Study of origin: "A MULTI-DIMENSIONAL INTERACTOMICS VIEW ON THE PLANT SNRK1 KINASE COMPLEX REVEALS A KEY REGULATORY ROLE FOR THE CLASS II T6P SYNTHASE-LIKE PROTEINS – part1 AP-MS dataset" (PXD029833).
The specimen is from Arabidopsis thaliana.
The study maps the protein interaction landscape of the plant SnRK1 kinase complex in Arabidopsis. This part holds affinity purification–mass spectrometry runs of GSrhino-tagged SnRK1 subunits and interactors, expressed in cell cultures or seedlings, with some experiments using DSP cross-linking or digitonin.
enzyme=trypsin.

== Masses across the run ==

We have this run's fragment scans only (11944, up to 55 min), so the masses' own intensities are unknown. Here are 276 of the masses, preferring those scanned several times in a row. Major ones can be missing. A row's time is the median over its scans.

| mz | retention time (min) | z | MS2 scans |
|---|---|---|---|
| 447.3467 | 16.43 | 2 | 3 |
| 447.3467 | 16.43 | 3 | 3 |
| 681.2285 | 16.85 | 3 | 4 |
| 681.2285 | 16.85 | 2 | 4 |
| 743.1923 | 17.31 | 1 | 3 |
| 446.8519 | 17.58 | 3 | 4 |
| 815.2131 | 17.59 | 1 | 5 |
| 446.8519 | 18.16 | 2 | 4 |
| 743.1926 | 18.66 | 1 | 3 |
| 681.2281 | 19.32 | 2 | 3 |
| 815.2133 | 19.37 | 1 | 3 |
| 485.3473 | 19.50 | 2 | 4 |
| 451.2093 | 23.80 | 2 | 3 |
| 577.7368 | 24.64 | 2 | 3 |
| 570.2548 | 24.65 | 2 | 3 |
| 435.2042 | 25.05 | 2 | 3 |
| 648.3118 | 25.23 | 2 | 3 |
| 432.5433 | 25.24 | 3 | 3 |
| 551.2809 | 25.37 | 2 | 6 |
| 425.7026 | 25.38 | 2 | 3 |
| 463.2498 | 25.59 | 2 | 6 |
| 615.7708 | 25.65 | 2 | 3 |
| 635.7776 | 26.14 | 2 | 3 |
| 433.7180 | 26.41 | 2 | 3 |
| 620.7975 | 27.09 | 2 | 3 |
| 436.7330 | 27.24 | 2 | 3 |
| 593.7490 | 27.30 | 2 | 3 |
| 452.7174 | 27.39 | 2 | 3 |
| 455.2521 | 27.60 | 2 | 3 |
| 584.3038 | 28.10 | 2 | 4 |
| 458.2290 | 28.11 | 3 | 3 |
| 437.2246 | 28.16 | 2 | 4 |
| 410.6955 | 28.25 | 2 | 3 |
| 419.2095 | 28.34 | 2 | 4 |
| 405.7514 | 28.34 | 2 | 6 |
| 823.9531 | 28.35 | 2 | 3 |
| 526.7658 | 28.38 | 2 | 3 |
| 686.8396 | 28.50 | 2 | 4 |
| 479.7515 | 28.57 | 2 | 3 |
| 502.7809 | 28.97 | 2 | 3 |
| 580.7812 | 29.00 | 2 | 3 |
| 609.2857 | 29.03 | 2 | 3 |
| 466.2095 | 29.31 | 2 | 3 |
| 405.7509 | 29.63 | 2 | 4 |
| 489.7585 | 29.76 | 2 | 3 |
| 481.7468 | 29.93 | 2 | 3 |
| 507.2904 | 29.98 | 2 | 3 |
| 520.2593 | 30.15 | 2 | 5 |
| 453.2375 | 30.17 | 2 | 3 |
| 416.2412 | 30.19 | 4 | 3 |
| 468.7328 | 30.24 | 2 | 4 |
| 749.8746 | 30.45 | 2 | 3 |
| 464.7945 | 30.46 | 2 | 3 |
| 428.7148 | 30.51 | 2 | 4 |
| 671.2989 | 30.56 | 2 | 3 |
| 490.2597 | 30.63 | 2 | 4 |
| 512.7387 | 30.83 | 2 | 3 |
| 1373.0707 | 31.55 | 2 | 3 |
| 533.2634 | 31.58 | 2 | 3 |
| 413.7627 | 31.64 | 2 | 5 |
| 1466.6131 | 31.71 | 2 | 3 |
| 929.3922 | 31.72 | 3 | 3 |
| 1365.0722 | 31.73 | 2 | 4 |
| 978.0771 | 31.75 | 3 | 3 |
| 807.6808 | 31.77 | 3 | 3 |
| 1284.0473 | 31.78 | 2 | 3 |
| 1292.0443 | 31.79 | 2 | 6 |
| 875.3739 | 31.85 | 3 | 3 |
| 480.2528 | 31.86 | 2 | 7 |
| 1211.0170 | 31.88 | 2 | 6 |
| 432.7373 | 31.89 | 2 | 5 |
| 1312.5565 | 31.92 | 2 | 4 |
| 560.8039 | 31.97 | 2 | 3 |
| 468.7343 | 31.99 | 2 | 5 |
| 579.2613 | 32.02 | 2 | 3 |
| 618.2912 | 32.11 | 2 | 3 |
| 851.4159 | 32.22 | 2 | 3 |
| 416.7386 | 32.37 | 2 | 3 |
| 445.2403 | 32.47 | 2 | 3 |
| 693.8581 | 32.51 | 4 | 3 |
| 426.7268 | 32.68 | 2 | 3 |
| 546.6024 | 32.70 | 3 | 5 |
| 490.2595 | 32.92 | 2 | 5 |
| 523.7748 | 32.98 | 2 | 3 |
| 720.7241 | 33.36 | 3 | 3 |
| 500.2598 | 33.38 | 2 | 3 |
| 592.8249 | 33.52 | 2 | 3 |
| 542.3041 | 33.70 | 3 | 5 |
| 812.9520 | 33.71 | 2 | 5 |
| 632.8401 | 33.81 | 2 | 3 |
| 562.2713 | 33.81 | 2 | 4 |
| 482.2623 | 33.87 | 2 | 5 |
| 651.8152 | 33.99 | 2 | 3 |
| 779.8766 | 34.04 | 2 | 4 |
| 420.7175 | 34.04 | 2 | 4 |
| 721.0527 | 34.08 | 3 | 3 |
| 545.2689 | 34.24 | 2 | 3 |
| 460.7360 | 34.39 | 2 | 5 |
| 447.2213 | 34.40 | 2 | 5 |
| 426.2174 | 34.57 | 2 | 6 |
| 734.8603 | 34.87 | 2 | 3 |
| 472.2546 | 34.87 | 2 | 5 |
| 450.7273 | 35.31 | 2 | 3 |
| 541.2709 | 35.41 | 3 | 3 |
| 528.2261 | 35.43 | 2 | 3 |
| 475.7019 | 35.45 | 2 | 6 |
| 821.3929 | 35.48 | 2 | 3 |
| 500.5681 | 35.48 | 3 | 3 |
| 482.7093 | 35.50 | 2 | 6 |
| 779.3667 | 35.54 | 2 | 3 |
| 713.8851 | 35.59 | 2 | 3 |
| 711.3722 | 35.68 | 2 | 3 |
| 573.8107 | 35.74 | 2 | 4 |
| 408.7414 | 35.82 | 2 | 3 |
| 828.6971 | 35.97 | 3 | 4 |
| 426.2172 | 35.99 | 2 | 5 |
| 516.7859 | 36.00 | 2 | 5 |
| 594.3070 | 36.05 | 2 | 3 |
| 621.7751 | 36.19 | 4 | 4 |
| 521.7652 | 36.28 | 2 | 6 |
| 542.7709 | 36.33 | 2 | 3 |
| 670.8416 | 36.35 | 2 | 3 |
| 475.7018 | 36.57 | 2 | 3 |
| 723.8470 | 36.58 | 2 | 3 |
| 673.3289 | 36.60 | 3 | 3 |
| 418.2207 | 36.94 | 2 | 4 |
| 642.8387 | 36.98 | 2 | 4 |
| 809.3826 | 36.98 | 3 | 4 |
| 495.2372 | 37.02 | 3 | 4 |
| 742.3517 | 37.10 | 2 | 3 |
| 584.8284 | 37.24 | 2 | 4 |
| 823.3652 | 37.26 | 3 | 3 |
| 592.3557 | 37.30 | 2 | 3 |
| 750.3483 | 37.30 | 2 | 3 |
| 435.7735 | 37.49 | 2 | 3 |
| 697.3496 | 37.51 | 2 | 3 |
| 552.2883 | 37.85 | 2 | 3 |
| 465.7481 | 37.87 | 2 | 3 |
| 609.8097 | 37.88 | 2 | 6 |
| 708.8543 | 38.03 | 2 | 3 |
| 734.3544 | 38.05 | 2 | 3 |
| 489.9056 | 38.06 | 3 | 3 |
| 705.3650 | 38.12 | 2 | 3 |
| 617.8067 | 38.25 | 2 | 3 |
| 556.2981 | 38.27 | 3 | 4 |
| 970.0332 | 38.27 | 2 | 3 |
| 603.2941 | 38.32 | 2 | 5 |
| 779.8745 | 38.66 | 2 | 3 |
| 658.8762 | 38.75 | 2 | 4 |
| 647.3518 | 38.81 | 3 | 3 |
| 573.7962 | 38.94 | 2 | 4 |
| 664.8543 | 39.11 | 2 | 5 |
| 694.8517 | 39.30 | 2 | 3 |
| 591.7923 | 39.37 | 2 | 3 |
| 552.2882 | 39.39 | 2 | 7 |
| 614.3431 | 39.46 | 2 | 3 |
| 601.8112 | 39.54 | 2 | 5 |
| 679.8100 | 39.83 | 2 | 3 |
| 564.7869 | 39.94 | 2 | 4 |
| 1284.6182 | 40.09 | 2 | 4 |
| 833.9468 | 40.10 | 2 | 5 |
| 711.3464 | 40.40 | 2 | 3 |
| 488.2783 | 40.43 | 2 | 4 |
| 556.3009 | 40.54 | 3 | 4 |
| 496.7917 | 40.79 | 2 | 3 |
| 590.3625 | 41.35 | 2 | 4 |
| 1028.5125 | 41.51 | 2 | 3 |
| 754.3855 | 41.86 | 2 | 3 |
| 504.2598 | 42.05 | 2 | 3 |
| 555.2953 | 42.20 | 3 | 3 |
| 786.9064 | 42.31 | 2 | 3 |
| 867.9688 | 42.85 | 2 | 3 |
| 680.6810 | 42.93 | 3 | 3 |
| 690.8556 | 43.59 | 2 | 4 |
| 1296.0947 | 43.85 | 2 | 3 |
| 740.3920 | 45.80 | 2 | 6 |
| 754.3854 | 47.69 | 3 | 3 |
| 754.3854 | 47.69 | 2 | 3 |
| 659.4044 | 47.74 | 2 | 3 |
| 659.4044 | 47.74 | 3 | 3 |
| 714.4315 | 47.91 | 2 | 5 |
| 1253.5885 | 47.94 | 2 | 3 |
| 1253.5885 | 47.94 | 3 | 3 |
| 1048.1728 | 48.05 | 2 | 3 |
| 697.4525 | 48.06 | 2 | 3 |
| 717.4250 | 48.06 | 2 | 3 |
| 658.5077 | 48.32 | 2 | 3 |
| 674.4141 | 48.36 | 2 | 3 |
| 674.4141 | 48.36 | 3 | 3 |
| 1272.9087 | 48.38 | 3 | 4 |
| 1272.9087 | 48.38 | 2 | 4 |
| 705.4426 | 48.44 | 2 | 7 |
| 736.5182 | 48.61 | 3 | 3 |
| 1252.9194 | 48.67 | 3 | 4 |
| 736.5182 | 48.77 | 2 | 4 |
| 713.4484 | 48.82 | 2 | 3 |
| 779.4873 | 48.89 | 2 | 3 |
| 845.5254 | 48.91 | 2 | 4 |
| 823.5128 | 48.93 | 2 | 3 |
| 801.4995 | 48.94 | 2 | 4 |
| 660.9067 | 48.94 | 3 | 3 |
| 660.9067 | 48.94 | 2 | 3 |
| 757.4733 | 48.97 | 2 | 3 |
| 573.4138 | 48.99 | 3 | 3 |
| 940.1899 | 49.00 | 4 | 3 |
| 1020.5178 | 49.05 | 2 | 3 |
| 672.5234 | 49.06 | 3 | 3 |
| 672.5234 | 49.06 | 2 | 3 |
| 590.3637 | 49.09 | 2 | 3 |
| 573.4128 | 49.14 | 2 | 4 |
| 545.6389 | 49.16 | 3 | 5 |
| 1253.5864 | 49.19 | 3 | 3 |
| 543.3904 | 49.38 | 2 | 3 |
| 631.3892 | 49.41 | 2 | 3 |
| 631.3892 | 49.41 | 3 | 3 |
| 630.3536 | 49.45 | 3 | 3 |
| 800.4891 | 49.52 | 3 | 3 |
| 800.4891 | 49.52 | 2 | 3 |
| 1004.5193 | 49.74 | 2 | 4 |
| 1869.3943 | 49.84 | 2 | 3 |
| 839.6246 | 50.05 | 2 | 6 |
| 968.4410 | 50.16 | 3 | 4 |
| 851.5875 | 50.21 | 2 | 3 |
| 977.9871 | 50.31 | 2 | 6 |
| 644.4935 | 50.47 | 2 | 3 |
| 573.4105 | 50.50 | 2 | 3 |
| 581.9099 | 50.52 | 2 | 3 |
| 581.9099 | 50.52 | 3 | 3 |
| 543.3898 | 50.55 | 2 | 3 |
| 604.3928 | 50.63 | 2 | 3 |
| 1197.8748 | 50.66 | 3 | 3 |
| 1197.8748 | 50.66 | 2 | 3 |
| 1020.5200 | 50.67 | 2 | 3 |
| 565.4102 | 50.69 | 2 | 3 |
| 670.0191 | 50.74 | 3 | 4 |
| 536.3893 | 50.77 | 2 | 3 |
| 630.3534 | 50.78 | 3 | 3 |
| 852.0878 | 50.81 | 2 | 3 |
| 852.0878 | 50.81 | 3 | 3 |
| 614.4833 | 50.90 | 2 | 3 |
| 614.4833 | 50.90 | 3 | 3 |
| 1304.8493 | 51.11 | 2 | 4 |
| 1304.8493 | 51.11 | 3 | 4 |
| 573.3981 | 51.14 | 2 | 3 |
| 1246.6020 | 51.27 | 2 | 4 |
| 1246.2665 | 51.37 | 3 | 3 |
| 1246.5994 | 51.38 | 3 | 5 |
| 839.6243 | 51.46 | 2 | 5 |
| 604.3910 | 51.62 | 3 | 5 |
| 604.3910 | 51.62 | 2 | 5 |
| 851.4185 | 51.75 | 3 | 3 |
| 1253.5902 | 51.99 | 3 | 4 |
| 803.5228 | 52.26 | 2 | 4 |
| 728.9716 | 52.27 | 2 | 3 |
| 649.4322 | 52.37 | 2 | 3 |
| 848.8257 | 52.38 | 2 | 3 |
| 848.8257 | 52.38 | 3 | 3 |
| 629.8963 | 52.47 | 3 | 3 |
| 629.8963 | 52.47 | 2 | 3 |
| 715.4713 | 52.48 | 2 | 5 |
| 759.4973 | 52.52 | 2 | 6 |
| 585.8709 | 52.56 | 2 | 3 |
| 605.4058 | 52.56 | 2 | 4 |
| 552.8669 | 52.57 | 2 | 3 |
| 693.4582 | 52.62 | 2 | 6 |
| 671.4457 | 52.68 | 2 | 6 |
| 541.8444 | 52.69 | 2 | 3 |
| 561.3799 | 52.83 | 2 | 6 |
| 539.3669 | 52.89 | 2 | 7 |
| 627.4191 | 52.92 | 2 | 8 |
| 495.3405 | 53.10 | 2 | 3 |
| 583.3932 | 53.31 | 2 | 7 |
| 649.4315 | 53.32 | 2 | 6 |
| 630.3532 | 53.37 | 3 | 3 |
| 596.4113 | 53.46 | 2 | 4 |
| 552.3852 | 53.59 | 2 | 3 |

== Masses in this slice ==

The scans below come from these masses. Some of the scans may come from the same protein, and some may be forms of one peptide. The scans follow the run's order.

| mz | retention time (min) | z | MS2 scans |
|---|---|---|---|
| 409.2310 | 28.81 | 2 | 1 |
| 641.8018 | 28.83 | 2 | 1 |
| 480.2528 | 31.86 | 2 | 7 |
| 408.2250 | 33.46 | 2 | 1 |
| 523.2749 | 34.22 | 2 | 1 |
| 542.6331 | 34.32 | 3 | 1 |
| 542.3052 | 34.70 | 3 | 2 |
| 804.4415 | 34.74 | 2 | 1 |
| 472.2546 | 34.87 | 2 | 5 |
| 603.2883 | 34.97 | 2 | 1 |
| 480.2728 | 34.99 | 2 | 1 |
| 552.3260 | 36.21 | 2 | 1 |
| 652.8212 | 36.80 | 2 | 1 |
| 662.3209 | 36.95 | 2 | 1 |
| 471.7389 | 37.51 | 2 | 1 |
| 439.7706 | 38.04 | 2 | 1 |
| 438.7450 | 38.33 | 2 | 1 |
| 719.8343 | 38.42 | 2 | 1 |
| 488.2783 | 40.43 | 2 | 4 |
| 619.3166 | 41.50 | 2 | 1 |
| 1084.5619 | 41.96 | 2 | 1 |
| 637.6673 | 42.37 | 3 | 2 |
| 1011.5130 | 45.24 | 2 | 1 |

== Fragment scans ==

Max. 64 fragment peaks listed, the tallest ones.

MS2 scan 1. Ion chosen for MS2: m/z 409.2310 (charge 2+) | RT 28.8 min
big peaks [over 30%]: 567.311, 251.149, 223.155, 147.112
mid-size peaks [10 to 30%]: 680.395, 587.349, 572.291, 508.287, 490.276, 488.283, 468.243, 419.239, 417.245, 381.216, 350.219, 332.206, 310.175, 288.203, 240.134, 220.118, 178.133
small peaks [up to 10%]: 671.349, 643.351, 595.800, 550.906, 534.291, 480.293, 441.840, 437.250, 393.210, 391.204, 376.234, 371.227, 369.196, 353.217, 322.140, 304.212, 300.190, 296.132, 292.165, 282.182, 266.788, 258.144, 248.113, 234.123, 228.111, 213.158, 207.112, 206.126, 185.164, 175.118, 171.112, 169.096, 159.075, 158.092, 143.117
Peak identities:
y1 +K 147.11
y2 +Y 310.18
y3 +A 381.22
y4 +S 468.24
y5 +V 567.31
y6 +I 680.40
b2 +HI 251.15
b3 +V 350.22
b4 +S 437.25
b5 +A 508.29
b6 +Y 671.35
y2-H2O 292.17
b3-H2O 332.21
b4-H2O 419.24
b5-H2O 490.28
a2 223.16
a5 480.29
a6 643.35
SA internal 159.08
IV-CO internal 185.16
IV internal 213.16
VSA-H2O internal 240.13
VSA internal 258.14
IVS-H2O internal 282.18
IVS internal 300.19
SAY internal 322.14
IVSA internal 371.23
First choice: HIVSAYK
Assignment confidence: 0.99
Protein: Alpha,alpha-trehalose-phosphate synthase [UDP-forming] 5 (TPS5, O23617) (or a close relative)

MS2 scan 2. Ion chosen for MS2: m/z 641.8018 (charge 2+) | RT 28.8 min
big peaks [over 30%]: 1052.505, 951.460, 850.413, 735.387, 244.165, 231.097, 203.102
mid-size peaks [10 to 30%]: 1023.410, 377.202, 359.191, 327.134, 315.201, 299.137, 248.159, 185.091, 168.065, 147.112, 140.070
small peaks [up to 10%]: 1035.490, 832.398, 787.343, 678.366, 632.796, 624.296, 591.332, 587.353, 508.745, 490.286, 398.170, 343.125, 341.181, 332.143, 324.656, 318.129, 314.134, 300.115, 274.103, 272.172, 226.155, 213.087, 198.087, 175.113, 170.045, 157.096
Peak identities:
y1 +K 147.11
y2 +T 248.16
y3 +E 377.20
y4 +I 490.29
y5 +T 591.33
y6 +S 678.37
y7 +G 735.39
y8 +D 850.41
y9 +T 951.46
y10 +T 1052.51
b2 +TE 231.10
b3 +T 332.14
y3-H2O 359.19
y8-H2O 832.40
y10-NH3 1035.49
b2-H2O 213.09
b3-H2O 314.13
a2 203.10
p-H2O^2+ 632.80
TDG internal 274.10
TTD internal 318.13
First choice: TETTDGSTIETK
Assignment confidence: 0.99
Protein: Alpha,alpha-trehalose-phosphate synthase [UDP-forming] 5 (TPS5, O23617)

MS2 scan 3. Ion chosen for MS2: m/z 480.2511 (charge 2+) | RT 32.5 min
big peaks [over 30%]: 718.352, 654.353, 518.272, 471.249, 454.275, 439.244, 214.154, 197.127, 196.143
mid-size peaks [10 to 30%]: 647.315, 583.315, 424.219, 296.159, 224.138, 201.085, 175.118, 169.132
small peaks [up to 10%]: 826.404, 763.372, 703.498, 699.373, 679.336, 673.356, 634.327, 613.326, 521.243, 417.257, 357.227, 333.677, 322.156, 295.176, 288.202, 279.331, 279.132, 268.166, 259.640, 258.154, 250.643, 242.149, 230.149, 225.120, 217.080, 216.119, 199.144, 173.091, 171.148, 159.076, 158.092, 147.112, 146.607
Peak identities:
y1 +R 175.12
y2 +M[Oxidation] 322.16
y4 +PV 518.27
y4^2+ 259.64
y5 +E 647.32
y6 +A 718.35
b2 +QI 242.15
y1-NH3 158.09
y2-CH4SO 258.15
y4-CH4SO 454.28
y5-CH4SO 583.32
y6-CH4SO 654.35
b2-H2O 224.14
b2-NH3 225.12
b3-H2O 295.18
b3-NH3 296.16
b4-H2O 424.22
a2 214.15
p-H2O^2+ 471.25
First choice: QIAEPVM[Oxidation]R
Assignment confidence: 0.98
Protein: Alpha,alpha-trehalose-phosphate synthase [UDP-forming] 5 (TPS5, O23617)

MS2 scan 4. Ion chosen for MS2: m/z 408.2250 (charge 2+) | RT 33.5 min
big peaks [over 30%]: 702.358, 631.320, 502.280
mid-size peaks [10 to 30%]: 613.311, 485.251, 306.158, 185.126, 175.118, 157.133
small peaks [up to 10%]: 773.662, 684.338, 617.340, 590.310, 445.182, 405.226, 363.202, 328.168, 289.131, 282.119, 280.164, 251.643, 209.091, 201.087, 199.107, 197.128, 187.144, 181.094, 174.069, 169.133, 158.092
Peak identities:
y1 +R 175.12
y2 +M 306.16
y3 +V 405.23
y4 +P 502.28
y4^2+ 251.64
y5 +E 631.32
y6 +A 702.36
b2 +IA 185.13
y1-NH3 158.09
y2-NH3 289.13
y4-NH3 485.25
y5-H2O 613.31
a2 157.13
PV-CO internal 169.13
PV internal 197.13
AE internal 201.09
PVM internal 328.17
First choice: IAEPVMR
Assignment confidence: 0.99
Protein: Alpha,alpha-trehalose-phosphate synthase [UDP-forming] 5 (TPS5, O23617)

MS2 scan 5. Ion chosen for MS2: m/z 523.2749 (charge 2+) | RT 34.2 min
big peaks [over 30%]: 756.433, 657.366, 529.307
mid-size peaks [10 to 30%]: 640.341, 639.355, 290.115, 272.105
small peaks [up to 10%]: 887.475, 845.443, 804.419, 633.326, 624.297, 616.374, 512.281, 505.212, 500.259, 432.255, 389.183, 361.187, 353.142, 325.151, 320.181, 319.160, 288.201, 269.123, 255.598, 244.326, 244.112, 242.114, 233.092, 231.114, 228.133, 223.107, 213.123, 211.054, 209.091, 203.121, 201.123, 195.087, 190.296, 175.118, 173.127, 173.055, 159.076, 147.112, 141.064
Peak identities:
y1 +R 175.12
y2 +I 288.20
y4 +GS 432.26
y5 +P 529.31
y6 +Q 657.37
y7 +V 756.43
y8 +M 887.48
b2 +GT 159.08
b3 +M 290.12
b4 +V 389.18
y5-NH3 512.28
y6-H2O 639.36
y6-NH3 640.34
y6-H2O^2+ 320.18
b2-H2O 141.06
b3-H2O 272.11
a4 361.19
SI-CO internal 173.13
SI internal 201.12
MV-CO internal 203.12
VQ internal 228.13
MV internal 231.11
TM internal 233.09
PGS internal 242.11
First choice: GTMVQPGSIR
Assignment confidence: 0.99
Protein: Alpha,alpha-trehalose-phosphate synthase [UDP-forming] 5 (TPS5, O23617)

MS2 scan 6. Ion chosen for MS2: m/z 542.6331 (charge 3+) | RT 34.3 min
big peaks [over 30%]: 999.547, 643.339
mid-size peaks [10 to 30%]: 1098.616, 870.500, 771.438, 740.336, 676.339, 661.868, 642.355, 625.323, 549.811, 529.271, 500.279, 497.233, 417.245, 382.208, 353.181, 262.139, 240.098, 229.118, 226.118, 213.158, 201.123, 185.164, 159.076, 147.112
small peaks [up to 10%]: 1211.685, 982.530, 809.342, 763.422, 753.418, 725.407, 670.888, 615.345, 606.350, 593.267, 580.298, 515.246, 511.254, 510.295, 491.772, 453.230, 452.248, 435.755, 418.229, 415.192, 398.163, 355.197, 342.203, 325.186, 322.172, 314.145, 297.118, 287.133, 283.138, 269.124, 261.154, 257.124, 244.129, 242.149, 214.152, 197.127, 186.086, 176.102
Peak identities:
y1 +K 147.11
y2 +N[Deamidated] 262.14
y4 +GV 418.23
y6 +PQ 643.34
y6^2+ 322.17
y7 +K 771.44
y8 +V 870.50
y8^2+ 435.76
y9 +E 999.55
y9^2+ 500.28
y10 +V 1098.62
y10^2+ 549.81
y11 +L 1211.69
y11^2+ 606.35
b2 +TG 159.08
b3 +Q 287.13
b4 +Q 415.19
y2-H2O 244.13
y9-NH3 982.53
y12-NH3^2+ 661.87
y13-H2O^2+ 725.41
b3-H2O 269.12
b4-NH3 398.16
b5-NH3 511.25
LV-CO internal 185.16
GQ internal 186.09
VE-CO internal 201.12
LV internal 213.16
QL-CO internal 214.15
PQ internal 226.12
VE internal 229.12
QL internal 242.15
QQ internal 257.12
PQG internal 283.14
GQQ internal 314.15
LVE internal 342.20
PQGV internal 382.21
PQGVN[Deamidated] internal 497.23
First choice: TGQQLVEVKPQGVN[Deamidated]K
Assignment confidence: 0.60
Not ruled out: TGQQLVEVKPQ[Deamidated]GVNK - 0.40
Protein: Alpha,alpha-trehalose-phosphate synthase [UDP-forming] 5 (TPS5, O23617)

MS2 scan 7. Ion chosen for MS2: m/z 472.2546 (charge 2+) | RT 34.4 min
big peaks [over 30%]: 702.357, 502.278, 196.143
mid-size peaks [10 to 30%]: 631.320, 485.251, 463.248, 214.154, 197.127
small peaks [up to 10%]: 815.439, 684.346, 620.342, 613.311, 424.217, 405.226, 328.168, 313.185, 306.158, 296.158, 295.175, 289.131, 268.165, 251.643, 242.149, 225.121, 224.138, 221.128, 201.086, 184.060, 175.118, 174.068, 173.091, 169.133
Against scan 3, this peptide measures about 15.99 Da lighter. The peaks in common include scan 3's b2 and y1. Moved by the same mass, divided by the ion's charge: scan 3's y2 to 306.16, y4 to 502.28, y4^2+ to 251.64, y5 to 631.32, y6 to 702.36.
Peak identities:
y1 +R 175.12
y2 +M 306.16
y3 +V 405.23
y4 +P 502.28
y4^2+ 251.64
y5 +E 631.32
y6 +A 702.36
y7 +I 815.44
b2 +QI 242.15
b3 +A 313.19
y2-NH3 289.13
y4-NH3 485.25
y5-H2O 613.31
y6-H2O 684.35
b2-H2O 224.14
b2-NH3 225.12
b3-H2O 295.18
b3-NH3 296.16
b4-H2O 424.22
b6-H2O 620.34
a2 214.15
p-H2O^2+ 463.25
PV-CO internal 169.13
AE-CO internal 173.09
PV internal 197.13
AE internal 201.09
PVM internal 328.17
First choice: QIAEPVMR
Assignment confidence: 0.99
Protein: Alpha,alpha-trehalose-phosphate synthase [UDP-forming] 5 (TPS5, O23617)

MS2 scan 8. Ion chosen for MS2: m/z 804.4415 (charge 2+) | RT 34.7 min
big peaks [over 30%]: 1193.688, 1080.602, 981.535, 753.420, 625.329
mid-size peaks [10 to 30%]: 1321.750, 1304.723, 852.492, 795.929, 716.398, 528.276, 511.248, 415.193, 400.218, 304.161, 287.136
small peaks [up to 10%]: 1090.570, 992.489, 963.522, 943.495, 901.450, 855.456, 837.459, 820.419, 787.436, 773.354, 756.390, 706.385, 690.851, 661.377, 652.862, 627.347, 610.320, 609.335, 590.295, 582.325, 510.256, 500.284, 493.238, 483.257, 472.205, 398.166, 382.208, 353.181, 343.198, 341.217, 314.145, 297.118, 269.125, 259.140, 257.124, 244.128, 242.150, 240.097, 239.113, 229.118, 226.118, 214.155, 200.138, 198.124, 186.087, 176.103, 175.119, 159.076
Peak identities:
y2 +N[Ammonia-loss]K 244.13
y3 +V 343.20
y4 +G 400.22
y6 +PQ 625.33
y7 +K 753.42
y8 +V 852.49
y9 +E 981.54
y11 +LV 1193.69
y12 +Q 1321.75
y12^2+ 661.38
b2 +TG 159.08
b3 +Q 287.14
b4 +Q 415.19
b5 +L 528.28
b6 +V 627.35
b7 +E 756.39
b8 +V 855.46
b10 +KP 1080.60
y2-H2O 226.12
y4-H2O 382.21
y9-H2O 963.52
y12-NH3 1304.72
y12-NH3^2+ 652.86
y13-H2O^2+ 716.40
b3-H2O 269.13
b4-NH3 398.17
b5-NH3 511.25
b6-H2O 609.34
b6-NH3 610.32
a3 259.14
a5 500.28
p-NH3^2+ 795.93
GQ internal 186.09
QL-CO internal 214.16
VE internal 229.12
QL internal 242.15
QQ internal 257.12
GQQ internal 314.15
QLV internal 341.22
First choice: TGQQLVEVKPQGVN[Ammonia-loss]K
Assignment confidence: 0.75
Protein: Alpha,alpha-trehalose-phosphate synthase [UDP-forming] 5 (TPS5, O23617), if the peptide is right

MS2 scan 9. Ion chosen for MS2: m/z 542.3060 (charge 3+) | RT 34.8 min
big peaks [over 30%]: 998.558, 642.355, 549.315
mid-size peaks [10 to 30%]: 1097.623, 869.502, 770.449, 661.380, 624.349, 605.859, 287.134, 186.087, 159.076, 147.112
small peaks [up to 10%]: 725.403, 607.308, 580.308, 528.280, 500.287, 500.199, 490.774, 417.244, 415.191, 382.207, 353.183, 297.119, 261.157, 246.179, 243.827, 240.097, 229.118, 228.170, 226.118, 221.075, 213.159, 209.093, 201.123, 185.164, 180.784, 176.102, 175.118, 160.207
Peak identities:
y1 +K 147.11
y2 +N 261.16
y4 +GV 417.24
y6 +PQ 642.36
y7 +K 770.45
y9 +EV 998.56
y10 +V 1097.62
y10^2+ 549.32
y11^2+ +L 605.86
b2 +TG 159.08
b3 +Q 287.13
b4 +Q 415.19
b5 +L 528.28
y9-H2O^2+ 490.77
y12-NH3^2+ 661.38
y13-NH3^2+ 725.40
LV-CO internal 185.16
GQ internal 186.09
VE-CO internal 201.12
LV internal 213.16
PQ internal 226.12
VK internal 228.17
VE internal 229.12
PQGV internal 382.21
First choice: TGQQLVEVKPQGVNK
Assignment confidence: 0.99
Protein: Alpha,alpha-trehalose-phosphate synthase [UDP-forming] 5 (TPS5, O23617)

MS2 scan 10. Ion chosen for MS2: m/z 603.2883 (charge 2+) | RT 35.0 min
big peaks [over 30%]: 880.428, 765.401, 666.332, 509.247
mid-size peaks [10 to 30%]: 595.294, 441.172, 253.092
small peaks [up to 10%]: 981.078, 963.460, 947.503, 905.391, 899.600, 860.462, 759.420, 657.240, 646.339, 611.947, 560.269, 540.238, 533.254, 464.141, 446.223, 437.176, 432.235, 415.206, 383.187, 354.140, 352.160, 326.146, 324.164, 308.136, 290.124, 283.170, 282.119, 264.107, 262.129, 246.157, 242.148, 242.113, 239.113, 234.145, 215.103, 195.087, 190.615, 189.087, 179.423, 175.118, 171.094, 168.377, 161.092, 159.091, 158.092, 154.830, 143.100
Peak identities:
y1 +R 175.12
y2 +A 246.16
y3 +W 432.24
y4 +Y 595.29
y5 +A 666.33
y6 +V 765.40
y7 +D 880.43
y8^2+ +H 509.25
b2 +ST 189.09
b3 +H 326.15
b4 +D 441.17
b5 +V 540.24
y1-NH3 158.09
y3-NH3 415.21
b3-H2O 308.14
a2 161.09
DV internal 215.10
TH internal 239.11
HD internal 253.09
HDV internal 352.16
THD internal 354.14
W immonium 159.09
First choice: STHDVAYWAR
Assignment confidence: 0.99
Protein: Alpha,alpha-trehalose-phosphate synthase [UDP-forming] 5 (TPS5, O23617)

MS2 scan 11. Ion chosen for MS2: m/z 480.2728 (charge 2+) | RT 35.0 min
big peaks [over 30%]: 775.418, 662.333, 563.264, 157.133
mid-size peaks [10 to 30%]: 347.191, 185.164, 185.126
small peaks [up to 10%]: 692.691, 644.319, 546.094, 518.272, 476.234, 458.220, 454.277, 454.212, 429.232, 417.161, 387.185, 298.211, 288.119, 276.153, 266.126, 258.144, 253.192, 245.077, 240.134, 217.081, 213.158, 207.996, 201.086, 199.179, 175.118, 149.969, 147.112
Peak identities:
y1 +K 147.11
y2 +E 276.15
y3 +A 347.19
y4 +E 476.23
y5 +S 563.26
y6 +V 662.33
y7 +I 775.42
b2 +AL 185.13
b3 +I 298.21
y2-H2O 258.14
y4-H2O 458.22
y6-H2O 644.32
a2 157.13
IV-CO internal 185.16
EA internal 201.09
IV internal 213.16
SE internal 217.08
SEA internal 288.12
VSEA internal 387.19
SEAE internal 417.16
IVSE internal 429.23
First choice: ALIVSEAEK
Assignment confidence: 0.99
Protein: Alpha,alpha-trehalose-phosphate synthase [UDP-forming] 5 (TPS5, O23617)

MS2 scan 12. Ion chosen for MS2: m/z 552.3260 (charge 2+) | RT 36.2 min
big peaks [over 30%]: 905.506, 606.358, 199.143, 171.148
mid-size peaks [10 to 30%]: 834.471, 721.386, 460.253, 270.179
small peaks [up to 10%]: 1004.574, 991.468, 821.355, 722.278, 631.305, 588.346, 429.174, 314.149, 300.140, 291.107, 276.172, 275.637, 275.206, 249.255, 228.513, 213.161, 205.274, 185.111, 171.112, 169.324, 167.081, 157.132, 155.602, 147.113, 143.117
Peak identities:
y1 +K 147.11
y2 +K 275.21
y5 +PSF 606.36
y6 +D 721.39
y7 +L 834.47
y8 +A 905.51
y9 +V 1004.57
b2 +VV 199.14
b3 +A 270.18
y5-H2O 588.35
a2 171.15
VA-CO internal 143.12
VA internal 171.11
FK internal 276.17
PSFK internal 460.25
First choice: VVALDPSFKK
Assignment confidence: 0.99
Protein: Alpha,alpha-trehalose-phosphate synthase [UDP-forming] 5 (TPS5, O23617)

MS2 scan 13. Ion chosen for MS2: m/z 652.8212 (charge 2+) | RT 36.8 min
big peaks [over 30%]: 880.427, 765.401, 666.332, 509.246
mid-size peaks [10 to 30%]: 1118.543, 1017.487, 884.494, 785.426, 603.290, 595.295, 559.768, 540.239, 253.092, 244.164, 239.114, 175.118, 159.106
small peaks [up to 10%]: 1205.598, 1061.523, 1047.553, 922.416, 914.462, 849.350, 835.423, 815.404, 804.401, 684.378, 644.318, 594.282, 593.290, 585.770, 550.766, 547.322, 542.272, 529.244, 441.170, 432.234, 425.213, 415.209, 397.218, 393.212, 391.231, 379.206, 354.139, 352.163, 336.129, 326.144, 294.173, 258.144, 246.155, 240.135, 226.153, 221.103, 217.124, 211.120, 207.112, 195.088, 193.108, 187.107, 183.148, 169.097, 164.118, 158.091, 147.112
Compared with scan 10, the neutral mass is about 99.07 Da heavier. The peaks in common include that scan's y1, y2, y3, y4, y5, y6, y7 and y8^2+. Shifted by that mass: scan 10's b3 to 425.21 (b4 here), b4 to 540.24 (b5 here).
Peak identities:
y1 +R 175.12
y2 +A 246.16
y3 +W 432.23
y4 +Y 595.30
y5 +A 666.33
y6 +V 765.40
y7 +D 880.43
y8 +H 1017.49
y8^2+ 509.25
y9 +T 1118.54
y9^2+ 559.77
y10^2+ +S 603.29
b2 +VS 187.11
b4 +TH 425.21
b5 +D 540.24
y1-NH3 158.09
y3-NH3 415.21
y9-H2O^2+ 550.77
y10-H2O^2+ 594.28
b2-H2O 169.10
a4 397.22
TH-CO internal 211.12
TH-H2O internal 221.10
TH internal 239.11
HD internal 253.09
STH internal 326.14
THD-H2O internal 336.13
HDV internal 352.16
THD internal 354.14
STHD internal 441.17
First choice: VSTHDVAYWAR
Assignment confidence: 0.99
Protein: Alpha,alpha-trehalose-phosphate synthase [UDP-forming] 5 (TPS5, O23617)

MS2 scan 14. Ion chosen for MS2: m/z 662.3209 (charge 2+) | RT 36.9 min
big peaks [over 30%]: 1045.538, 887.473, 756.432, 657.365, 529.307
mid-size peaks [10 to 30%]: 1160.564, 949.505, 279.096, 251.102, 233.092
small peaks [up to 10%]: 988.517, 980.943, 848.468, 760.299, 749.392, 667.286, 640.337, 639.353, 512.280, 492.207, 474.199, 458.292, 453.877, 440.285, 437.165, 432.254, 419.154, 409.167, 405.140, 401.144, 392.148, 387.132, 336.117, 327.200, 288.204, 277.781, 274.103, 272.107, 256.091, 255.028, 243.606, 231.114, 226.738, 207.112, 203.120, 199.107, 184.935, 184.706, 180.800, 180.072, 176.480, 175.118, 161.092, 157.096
Against scan 5, the neutral mass is about 278.09 Da heavier. Recurring here: that scan's y1, y2, y4, y5, y6, y7 and y8. Moved by the same mass: that scan's b2 to 437.17 (b4 here).
Peak identities:
y1 +R 175.12
y2 +I 288.20
y4 +GS 432.25
y5 +P 529.31
y6 +Q 657.37
y7 +V 756.43
y8 +M 887.47
y9 +T 988.52
y10 +G 1045.54
y11 +D 1160.56
b2 +YD 279.10
b3 +G 336.12
b4 +T 437.17
y5-NH3 512.28
y6-H2O 639.35
y6-NH3 640.34
b4-H2O 419.15
a2 251.10
a4 409.17
MV-CO internal 203.12
MV internal 231.11
DGT-H2O internal 256.09
DGT internal 274.10
DGTM internal 405.14
First choice: YDGTMVQPGSIR
Assignment confidence: 0.99
Protein: Alpha,alpha-trehalose-phosphate synthase [UDP-forming] 5 (TPS5, O23617)

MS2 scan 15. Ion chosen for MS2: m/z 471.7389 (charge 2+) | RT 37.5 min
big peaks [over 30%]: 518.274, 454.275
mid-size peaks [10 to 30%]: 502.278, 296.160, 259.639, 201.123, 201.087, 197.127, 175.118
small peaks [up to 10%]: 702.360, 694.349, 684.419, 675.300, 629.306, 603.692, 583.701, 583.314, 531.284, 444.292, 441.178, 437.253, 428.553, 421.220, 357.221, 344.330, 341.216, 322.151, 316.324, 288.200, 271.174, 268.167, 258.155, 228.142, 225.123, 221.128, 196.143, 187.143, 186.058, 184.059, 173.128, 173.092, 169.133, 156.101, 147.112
Against scan 3, this peptide measures about 17.02 Da lighter. Shared peaks include that scan's y1, y2, y4 and y4^2+. Shifted by that mass: scan 3's b2 to 225.12.
Peak identities:
y1 +R 175.12
y2 +M[Oxidation] 322.15
y3 +V 421.22
y4 +P 518.27
y4^2+ 259.64
b2 +[Gln->pyro-Glu]-QI 225.12
b3 +A 296.16
y2-CH4SO 258.16
y3-CH4SO 357.22
y4-CH4SO 454.28
y5-CH4SO 583.31
y5-H2O 629.31
a2 197.13
a3 268.17
First choice: [Gln->pyro-Glu]-QIAEPVM[Oxidation]R
Assignment confidence: 0.99
Protein: Alpha,alpha-trehalose-phosphate synthase [UDP-forming] 5 (TPS5, O23617)

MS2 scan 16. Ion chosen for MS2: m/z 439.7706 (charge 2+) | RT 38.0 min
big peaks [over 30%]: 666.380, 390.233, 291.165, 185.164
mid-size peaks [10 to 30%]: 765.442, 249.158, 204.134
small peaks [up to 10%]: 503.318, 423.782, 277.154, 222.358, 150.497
Peak identities:
y2 +GK 204.13
y3 +S 291.17
y4 +V 390.23
y5 +L 503.32
y6 +Y 666.38
y7 +V 765.44
a2 185.16
YL-CO internal 249.16
YL internal 277.15
First choice: IVYLVSGK
Assignment confidence: 0.99
Protein: Alpha,alpha-trehalose-phosphate synthase [UDP-forming] 5 (TPS5, O23617)

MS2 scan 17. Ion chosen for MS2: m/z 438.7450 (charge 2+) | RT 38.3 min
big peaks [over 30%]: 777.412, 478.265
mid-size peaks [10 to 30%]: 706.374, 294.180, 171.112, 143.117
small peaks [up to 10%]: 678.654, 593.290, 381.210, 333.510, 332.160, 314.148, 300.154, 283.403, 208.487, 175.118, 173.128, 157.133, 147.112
Peak identities:
y1 +K 147.11
y2 +F 294.18
y3 +S 381.21
y4 +P 478.27
y5 +D 593.29
y6 +L 706.37
y7 +A 777.41
b2 +VA 171.11
a2 143.12
ALD internal 300.15
PSF-H2O internal 314.15
PSF internal 332.16
First choice: VALDPSFK
Assignment confidence: 0.99
Protein: Alpha,alpha-trehalose-phosphate synthase [UDP-forming] 5 (TPS5, O23617)

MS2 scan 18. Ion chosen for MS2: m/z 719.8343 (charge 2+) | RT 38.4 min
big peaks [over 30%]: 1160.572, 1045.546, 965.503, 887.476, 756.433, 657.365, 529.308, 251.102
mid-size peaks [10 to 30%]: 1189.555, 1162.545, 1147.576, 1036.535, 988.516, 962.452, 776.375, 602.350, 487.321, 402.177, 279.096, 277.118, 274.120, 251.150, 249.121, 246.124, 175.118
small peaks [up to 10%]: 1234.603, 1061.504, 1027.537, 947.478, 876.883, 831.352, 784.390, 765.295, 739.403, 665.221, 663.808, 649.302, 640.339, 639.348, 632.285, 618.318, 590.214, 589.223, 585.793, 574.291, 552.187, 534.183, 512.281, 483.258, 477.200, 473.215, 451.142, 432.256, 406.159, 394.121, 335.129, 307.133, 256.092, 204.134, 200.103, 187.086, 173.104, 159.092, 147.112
Relative to scan 14, this peptide measures about 115.03 Da heavier. The peaks in common include scan 14's y4, y5, y6, y7, y8, y9, y10 and y11. Moved by the same mass: that scan's b2 to 394.12 (b3 here), b3 to 451.14 (b4 here), b4 to 552.19 (b5 here).
Peak identities:
y1 +R 175.12
y4 +GSI 432.26
y5 +P 529.31
y6 +Q 657.37
y7 +V 756.43
y8 +M 887.48
y9 +T 988.52
y10 +G 1045.55
y11 +D 1160.57
b2 +DY 279.10
b3 +D 394.12
b4 +G 451.14
b5 +T 552.19
y5-NH3 512.28
y6-H2O 639.35
y6-NH3 640.34
y7-NH3 739.40
y10-H2O 1027.54
b5-H2O 534.18
b6-H2O 665.22
a2 251.10
First choice: DYDGTMVQPGSIR
Assignment confidence: 0.99
Protein: Alpha,alpha-trehalose-phosphate synthase [UDP-forming] 5 (TPS5, O23617)

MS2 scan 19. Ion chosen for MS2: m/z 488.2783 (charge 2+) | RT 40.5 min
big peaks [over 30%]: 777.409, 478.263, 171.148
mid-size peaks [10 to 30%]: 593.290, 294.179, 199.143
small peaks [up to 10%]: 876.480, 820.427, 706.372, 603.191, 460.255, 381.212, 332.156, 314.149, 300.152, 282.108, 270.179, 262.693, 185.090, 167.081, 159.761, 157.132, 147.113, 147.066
Against scan 17, the neutral mass is about 99.07 Da heavier. The peaks in common include that scan's y1, y2, y3, y4, y5, y6 and y7. Shifted by that mass: scan 17's b2 to 270.18 (b3 here).
Peak identities:
y1 +K 147.11
y2 +F 294.18
y3 +S 381.21
y4 +P 478.26
y5 +D 593.29
y6 +L 706.37
y7 +A 777.41
y8 +V 876.48
b2 +VV 199.14
b3 +A 270.18
y4-H2O 460.26
a2 171.15
PS-H2O internal 167.08
PS internal 185.09
ALD internal 300.15
PSF-H2O internal 314.15
PSF internal 332.16
First choice: VVALDPSFK
Assignment confidence: 0.99
Protein: Alpha,alpha-trehalose-phosphate synthase [UDP-forming] 5 (TPS5, O23617)

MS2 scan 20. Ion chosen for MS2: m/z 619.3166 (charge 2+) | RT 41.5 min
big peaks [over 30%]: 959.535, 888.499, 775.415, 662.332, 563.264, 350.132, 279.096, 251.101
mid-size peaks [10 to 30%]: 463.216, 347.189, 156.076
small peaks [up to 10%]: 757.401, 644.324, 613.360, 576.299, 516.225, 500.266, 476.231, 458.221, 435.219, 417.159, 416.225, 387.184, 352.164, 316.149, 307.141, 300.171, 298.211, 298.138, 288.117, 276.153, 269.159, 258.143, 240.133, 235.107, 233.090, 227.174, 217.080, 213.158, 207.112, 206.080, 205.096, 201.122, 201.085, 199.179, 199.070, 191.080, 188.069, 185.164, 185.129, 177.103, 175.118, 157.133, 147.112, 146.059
Against scan 11, the neutral mass is about 278.09 Da heavier. The peaks in common include that scan's y1, y2, y3, y4, y5, y6 and y7. Moved by the same mass: scan 11's b2 to 463.22 (b4 here), b3 to 576.30 (b5 here).
Peak identities:
y1 +K 147.11
y2 +E 276.15
y3 +A 347.19
y4 +E 476.23
y5 +S 563.26
y6 +V 662.33
y7 +I 775.42
y8 +L 888.50
y9 +A 959.54
b2 +DY 279.10
b3 +A 350.13
b4 +L 463.22
b5 +I 576.30
y2-H2O 258.14
y4-H2O 458.22
y6-H2O 644.32
y7-H2O 757.40
a2 251.10
a4 435.22
AL-CO internal 157.13
AL internal 185.13
IV-CO internal 185.16
SE-H2O internal 199.07
LI-CO internal 199.18
EA internal 201.09
YA-CO internal 207.11
IV internal 213.16
SE internal 217.08
LI internal 227.17
YA internal 235.11
SEA internal 288.12
VSE-H2O internal 298.14
ALI internal 298.21
VSE internal 316.15
VSEA internal 387.18
SEAE internal 417.16
First choice: DYALIVSEAEK
Assignment confidence: 0.99
Protein: Alpha,alpha-trehalose-phosphate synthase [UDP-forming] 5 (TPS5, O23617)

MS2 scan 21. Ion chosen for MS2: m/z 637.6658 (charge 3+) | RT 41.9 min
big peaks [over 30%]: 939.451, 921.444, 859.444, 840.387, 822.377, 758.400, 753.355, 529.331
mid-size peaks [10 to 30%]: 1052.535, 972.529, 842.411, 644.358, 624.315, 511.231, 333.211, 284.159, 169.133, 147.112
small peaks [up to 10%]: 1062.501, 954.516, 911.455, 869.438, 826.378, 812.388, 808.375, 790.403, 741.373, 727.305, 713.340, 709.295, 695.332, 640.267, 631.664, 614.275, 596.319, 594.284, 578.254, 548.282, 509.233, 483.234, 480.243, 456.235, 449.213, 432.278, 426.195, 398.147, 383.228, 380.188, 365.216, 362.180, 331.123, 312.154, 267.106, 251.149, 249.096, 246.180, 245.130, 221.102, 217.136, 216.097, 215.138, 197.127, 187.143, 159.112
Peak identities:
y1 +K 147.11
y2 +V 246.18
y3 +S 333.21
y4 +V 432.28
y5 +P 529.33
y6 +D 644.36
y7 +N 758.40
y8 +T 859.44
y9 +L 972.53
b2 +LM 245.13
b4 +EH 511.23
b5 +L 624.32
b6 +E 753.36
b7 +S 840.39
b8 +V 939.45
b9 +L 1052.54
y7-NH3 741.37
y9-H2O 954.52
b7-H2O 822.38
b8-H2O 921.44
a2 217.14
a4 483.23
a5 596.32
a7 812.39
a8 911.46
p-H2O^3+ 631.66
PV-CO internal 169.13
LT-CO internal 187.14
PV internal 197.13
LT internal 215.14
TN internal 216.10
EH-H2O internal 249.10
HL internal 251.15
EH internal 267.11
PVS internal 284.16
DPV internal 312.15
TND internal 331.12
EHL-H2O internal 362.18
EHL internal 380.19
PVSV internal 383.23
MEH internal 398.15
NDPV internal 426.20
EHLE internal 509.23
First choice: LMEHLESVLTNDPVSVK
Assignment confidence: 0.99
Protein: Alpha,alpha-trehalose-phosphate synthase [UDP-forming] 5 (TPS5, O23617)

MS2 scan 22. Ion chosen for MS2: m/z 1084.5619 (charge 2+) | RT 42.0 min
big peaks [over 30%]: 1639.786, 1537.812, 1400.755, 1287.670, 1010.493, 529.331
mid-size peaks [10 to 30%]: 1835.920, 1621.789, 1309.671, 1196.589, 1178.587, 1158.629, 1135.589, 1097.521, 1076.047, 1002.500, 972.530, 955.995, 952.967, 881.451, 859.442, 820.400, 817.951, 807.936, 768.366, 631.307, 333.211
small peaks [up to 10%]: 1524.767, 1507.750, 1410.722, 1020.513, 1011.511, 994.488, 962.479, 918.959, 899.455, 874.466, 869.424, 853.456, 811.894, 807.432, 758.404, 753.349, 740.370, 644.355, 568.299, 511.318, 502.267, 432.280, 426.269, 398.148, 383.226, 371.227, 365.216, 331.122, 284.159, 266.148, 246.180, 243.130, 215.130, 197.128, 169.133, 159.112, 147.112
Against scan 21, the neutral mass is about 257.13 Da heavier. Recurring here: scan 21's y2, y3, y4, y5, y6, y7, y8 and y9. Shifted by that mass: scan 21's b2 to 502.27 (b4 here), b4 to 768.37 (b6 here), b5 to 881.45 (b7 here), b6 to 1010.49 (b8 here), b7 to 1097.52 (b9 here).
Peak identities:
y1 +K 147.11
y2 +V 246.18
y3 +S 333.21
y4 +V 432.28
y5 +P 529.33
y6 +D 644.36
y7 +N 758.40
y8 +T 859.44
y9 +L 972.53
y11 +SV 1158.63
y12 +E 1287.67
y13 +L 1400.76
y14 +H 1537.81
y16^2+ +ME 899.46
y17^2+ +L 956.00
y18^2+ +E 1020.51
b3 +KEL 371.23
b4 +M 502.27
b5 +E 631.31
b6 +H 768.37
b7 +L 881.45
b8 +E 1010.49
b9 +S 1097.52
b10 +V 1196.59
b11 +L 1309.67
b12 +T 1410.72
b13 +N 1524.77
b14 +D 1639.79
b14^2+ 820.40
b16 +PV 1835.92
b18^2+ +SV 1011.51
y5-H2O 511.32
b10-H2O 1178.59
b13-NH3 1507.75
b14-H2O 1621.79
b14-NH3^2+ 811.89
b17-H2O^2+ 952.97
b18-H2O^2+ 1002.50
a6 740.37
a7 853.46
p-NH3^2+ 1076.05
PV-CO internal 169.13
PV internal 197.13
EL internal 243.13
PVS-H2O internal 266.15
PVS internal 284.16
TND internal 331.12
PVSV internal 383.23
MEH internal 398.15
First choice: KELMEHLESVLTNDPVSVK
Assignment confidence: 0.99
Protein: Alpha,alpha-trehalose-phosphate synthase [UDP-forming] 5 (TPS5, O23617)

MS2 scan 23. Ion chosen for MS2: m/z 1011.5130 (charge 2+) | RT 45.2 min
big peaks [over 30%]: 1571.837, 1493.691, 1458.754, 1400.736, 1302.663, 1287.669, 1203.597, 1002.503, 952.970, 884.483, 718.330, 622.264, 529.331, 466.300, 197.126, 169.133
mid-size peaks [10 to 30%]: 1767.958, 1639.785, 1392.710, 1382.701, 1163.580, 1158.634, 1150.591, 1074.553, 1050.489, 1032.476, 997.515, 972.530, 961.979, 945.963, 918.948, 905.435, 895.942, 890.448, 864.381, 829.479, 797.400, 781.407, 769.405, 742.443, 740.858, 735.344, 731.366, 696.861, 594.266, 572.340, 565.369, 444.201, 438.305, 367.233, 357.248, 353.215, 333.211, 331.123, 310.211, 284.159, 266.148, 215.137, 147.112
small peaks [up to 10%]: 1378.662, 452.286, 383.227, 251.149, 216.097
Against scan 21, the neutral mass is about 111.04 Da heavier. Recurring here: that scan's y1, y3, y5 and y9. Moved by the same mass: that scan's b4 to 622.26 (b5 here), b5 to 735.34 (b6 here), b6 to 864.38 (b7 here), b8 to 1050.49 (b9 here), b9 to 1163.58 (b10 here).
Peak identities:
y1 +K 147.11
y3 +SV 333.21
y5 +PV 529.33
y9 972.53
y11 +SV 1158.63
y12 +E 1287.67
y13 +L 1400.74
y14^2+ +H 769.41
y16^2+ +ME[Dehydrated] 890.45
b5 622.26
b6 +L 735.34
b7 +E 864.38
b9 +SV 1050.49
b10 +L 1163.58
b12 +TN 1378.66
b13 +D 1493.69
b9-H2O 1032.48
a2 215.14
a5 594.27
p-H2O^2+ 1002.50
PVS-H2O internal 266.15
PVS internal 284.16
TND internal 331.12
PVSV internal 383.23
First choice: ELME[Dehydrated]HLESVLTNDPVSVK
Assignment confidence: 0.80
Not ruled out: E[Dehydrated]LMEHLESVLTNDPVSVK - 0.05
Protein: Alpha,alpha-trehalose-phosphate synthase [UDP-forming] 5 (TPS5, O23617)

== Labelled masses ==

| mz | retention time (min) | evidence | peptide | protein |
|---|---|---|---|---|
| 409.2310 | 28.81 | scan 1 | HIVSAYK | TPS5 (or a close relative) |
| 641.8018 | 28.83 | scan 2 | TETTDGSTIETK | TPS5 |
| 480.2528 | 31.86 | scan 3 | QIAEPVM[Oxidation]R | TPS5 |
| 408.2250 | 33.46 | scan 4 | IAEPVMR | TPS5 |
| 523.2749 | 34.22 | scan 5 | GTMVQPGSIR | TPS5 |
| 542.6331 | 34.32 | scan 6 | TGQQLVEVKPQGVN[Deamidated]K (site uncertain) | TPS5 |
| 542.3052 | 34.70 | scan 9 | TGQQLVEVKPQGVNK | TPS5 |
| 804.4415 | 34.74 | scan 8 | TGQQLVEVKPQGVN[Ammonia-loss]K (uncertain) | TPS5, if the peptide is right |
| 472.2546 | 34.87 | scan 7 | QIAEPVMR | TPS5 |
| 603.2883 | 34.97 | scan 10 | STHDVAYWAR | TPS5 |
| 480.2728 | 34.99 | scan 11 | ALIVSEAEK | TPS5 |
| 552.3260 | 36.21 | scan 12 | VVALDPSFKK | TPS5 |
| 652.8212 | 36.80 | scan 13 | VSTHDVAYWAR | TPS5 |
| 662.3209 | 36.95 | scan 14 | YDGTMVQPGSIR | TPS5 |
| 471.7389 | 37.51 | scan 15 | [Gln->pyro-Glu]-QIAEPVM[Oxidation]R | TPS5 |
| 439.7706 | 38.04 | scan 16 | IVYLVSGK | TPS5 |
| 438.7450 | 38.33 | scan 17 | VALDPSFK | TPS5 |
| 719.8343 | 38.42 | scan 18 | DYDGTMVQPGSIR | TPS5 |
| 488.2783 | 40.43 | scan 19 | VVALDPSFK | TPS5 |
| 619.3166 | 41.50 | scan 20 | DYALIVSEAEK | TPS5 |
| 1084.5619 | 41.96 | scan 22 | KELMEHLESVLTNDPVSVK | TPS5 |
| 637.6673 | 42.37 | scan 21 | LMEHLESVLTNDPVSVK | TPS5 |
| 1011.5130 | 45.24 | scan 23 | ELME[Dehydrated]HLESVLTNDPVSVK (site uncertain) | TPS5 |

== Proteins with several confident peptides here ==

- Scans 1, 2, 3, 4, 5, 6, 7, 9, 10, 11, 12, 13, 14, 15, 16, 17, 18, 19, 20, 21, 22 and 23: 19 peptides of Alpha,alpha-trehalose-phosphate synthase [UDP-forming] 5 (TPS5, O23617). These scans cover residues 507-517, 528-538, 567-576, 581-587, 597-609, 630-637, 683-690, 693-704 and 725-758 of its 862 residues. 1 of the peptides could also come from a close relative. Scan 8 may belong here too.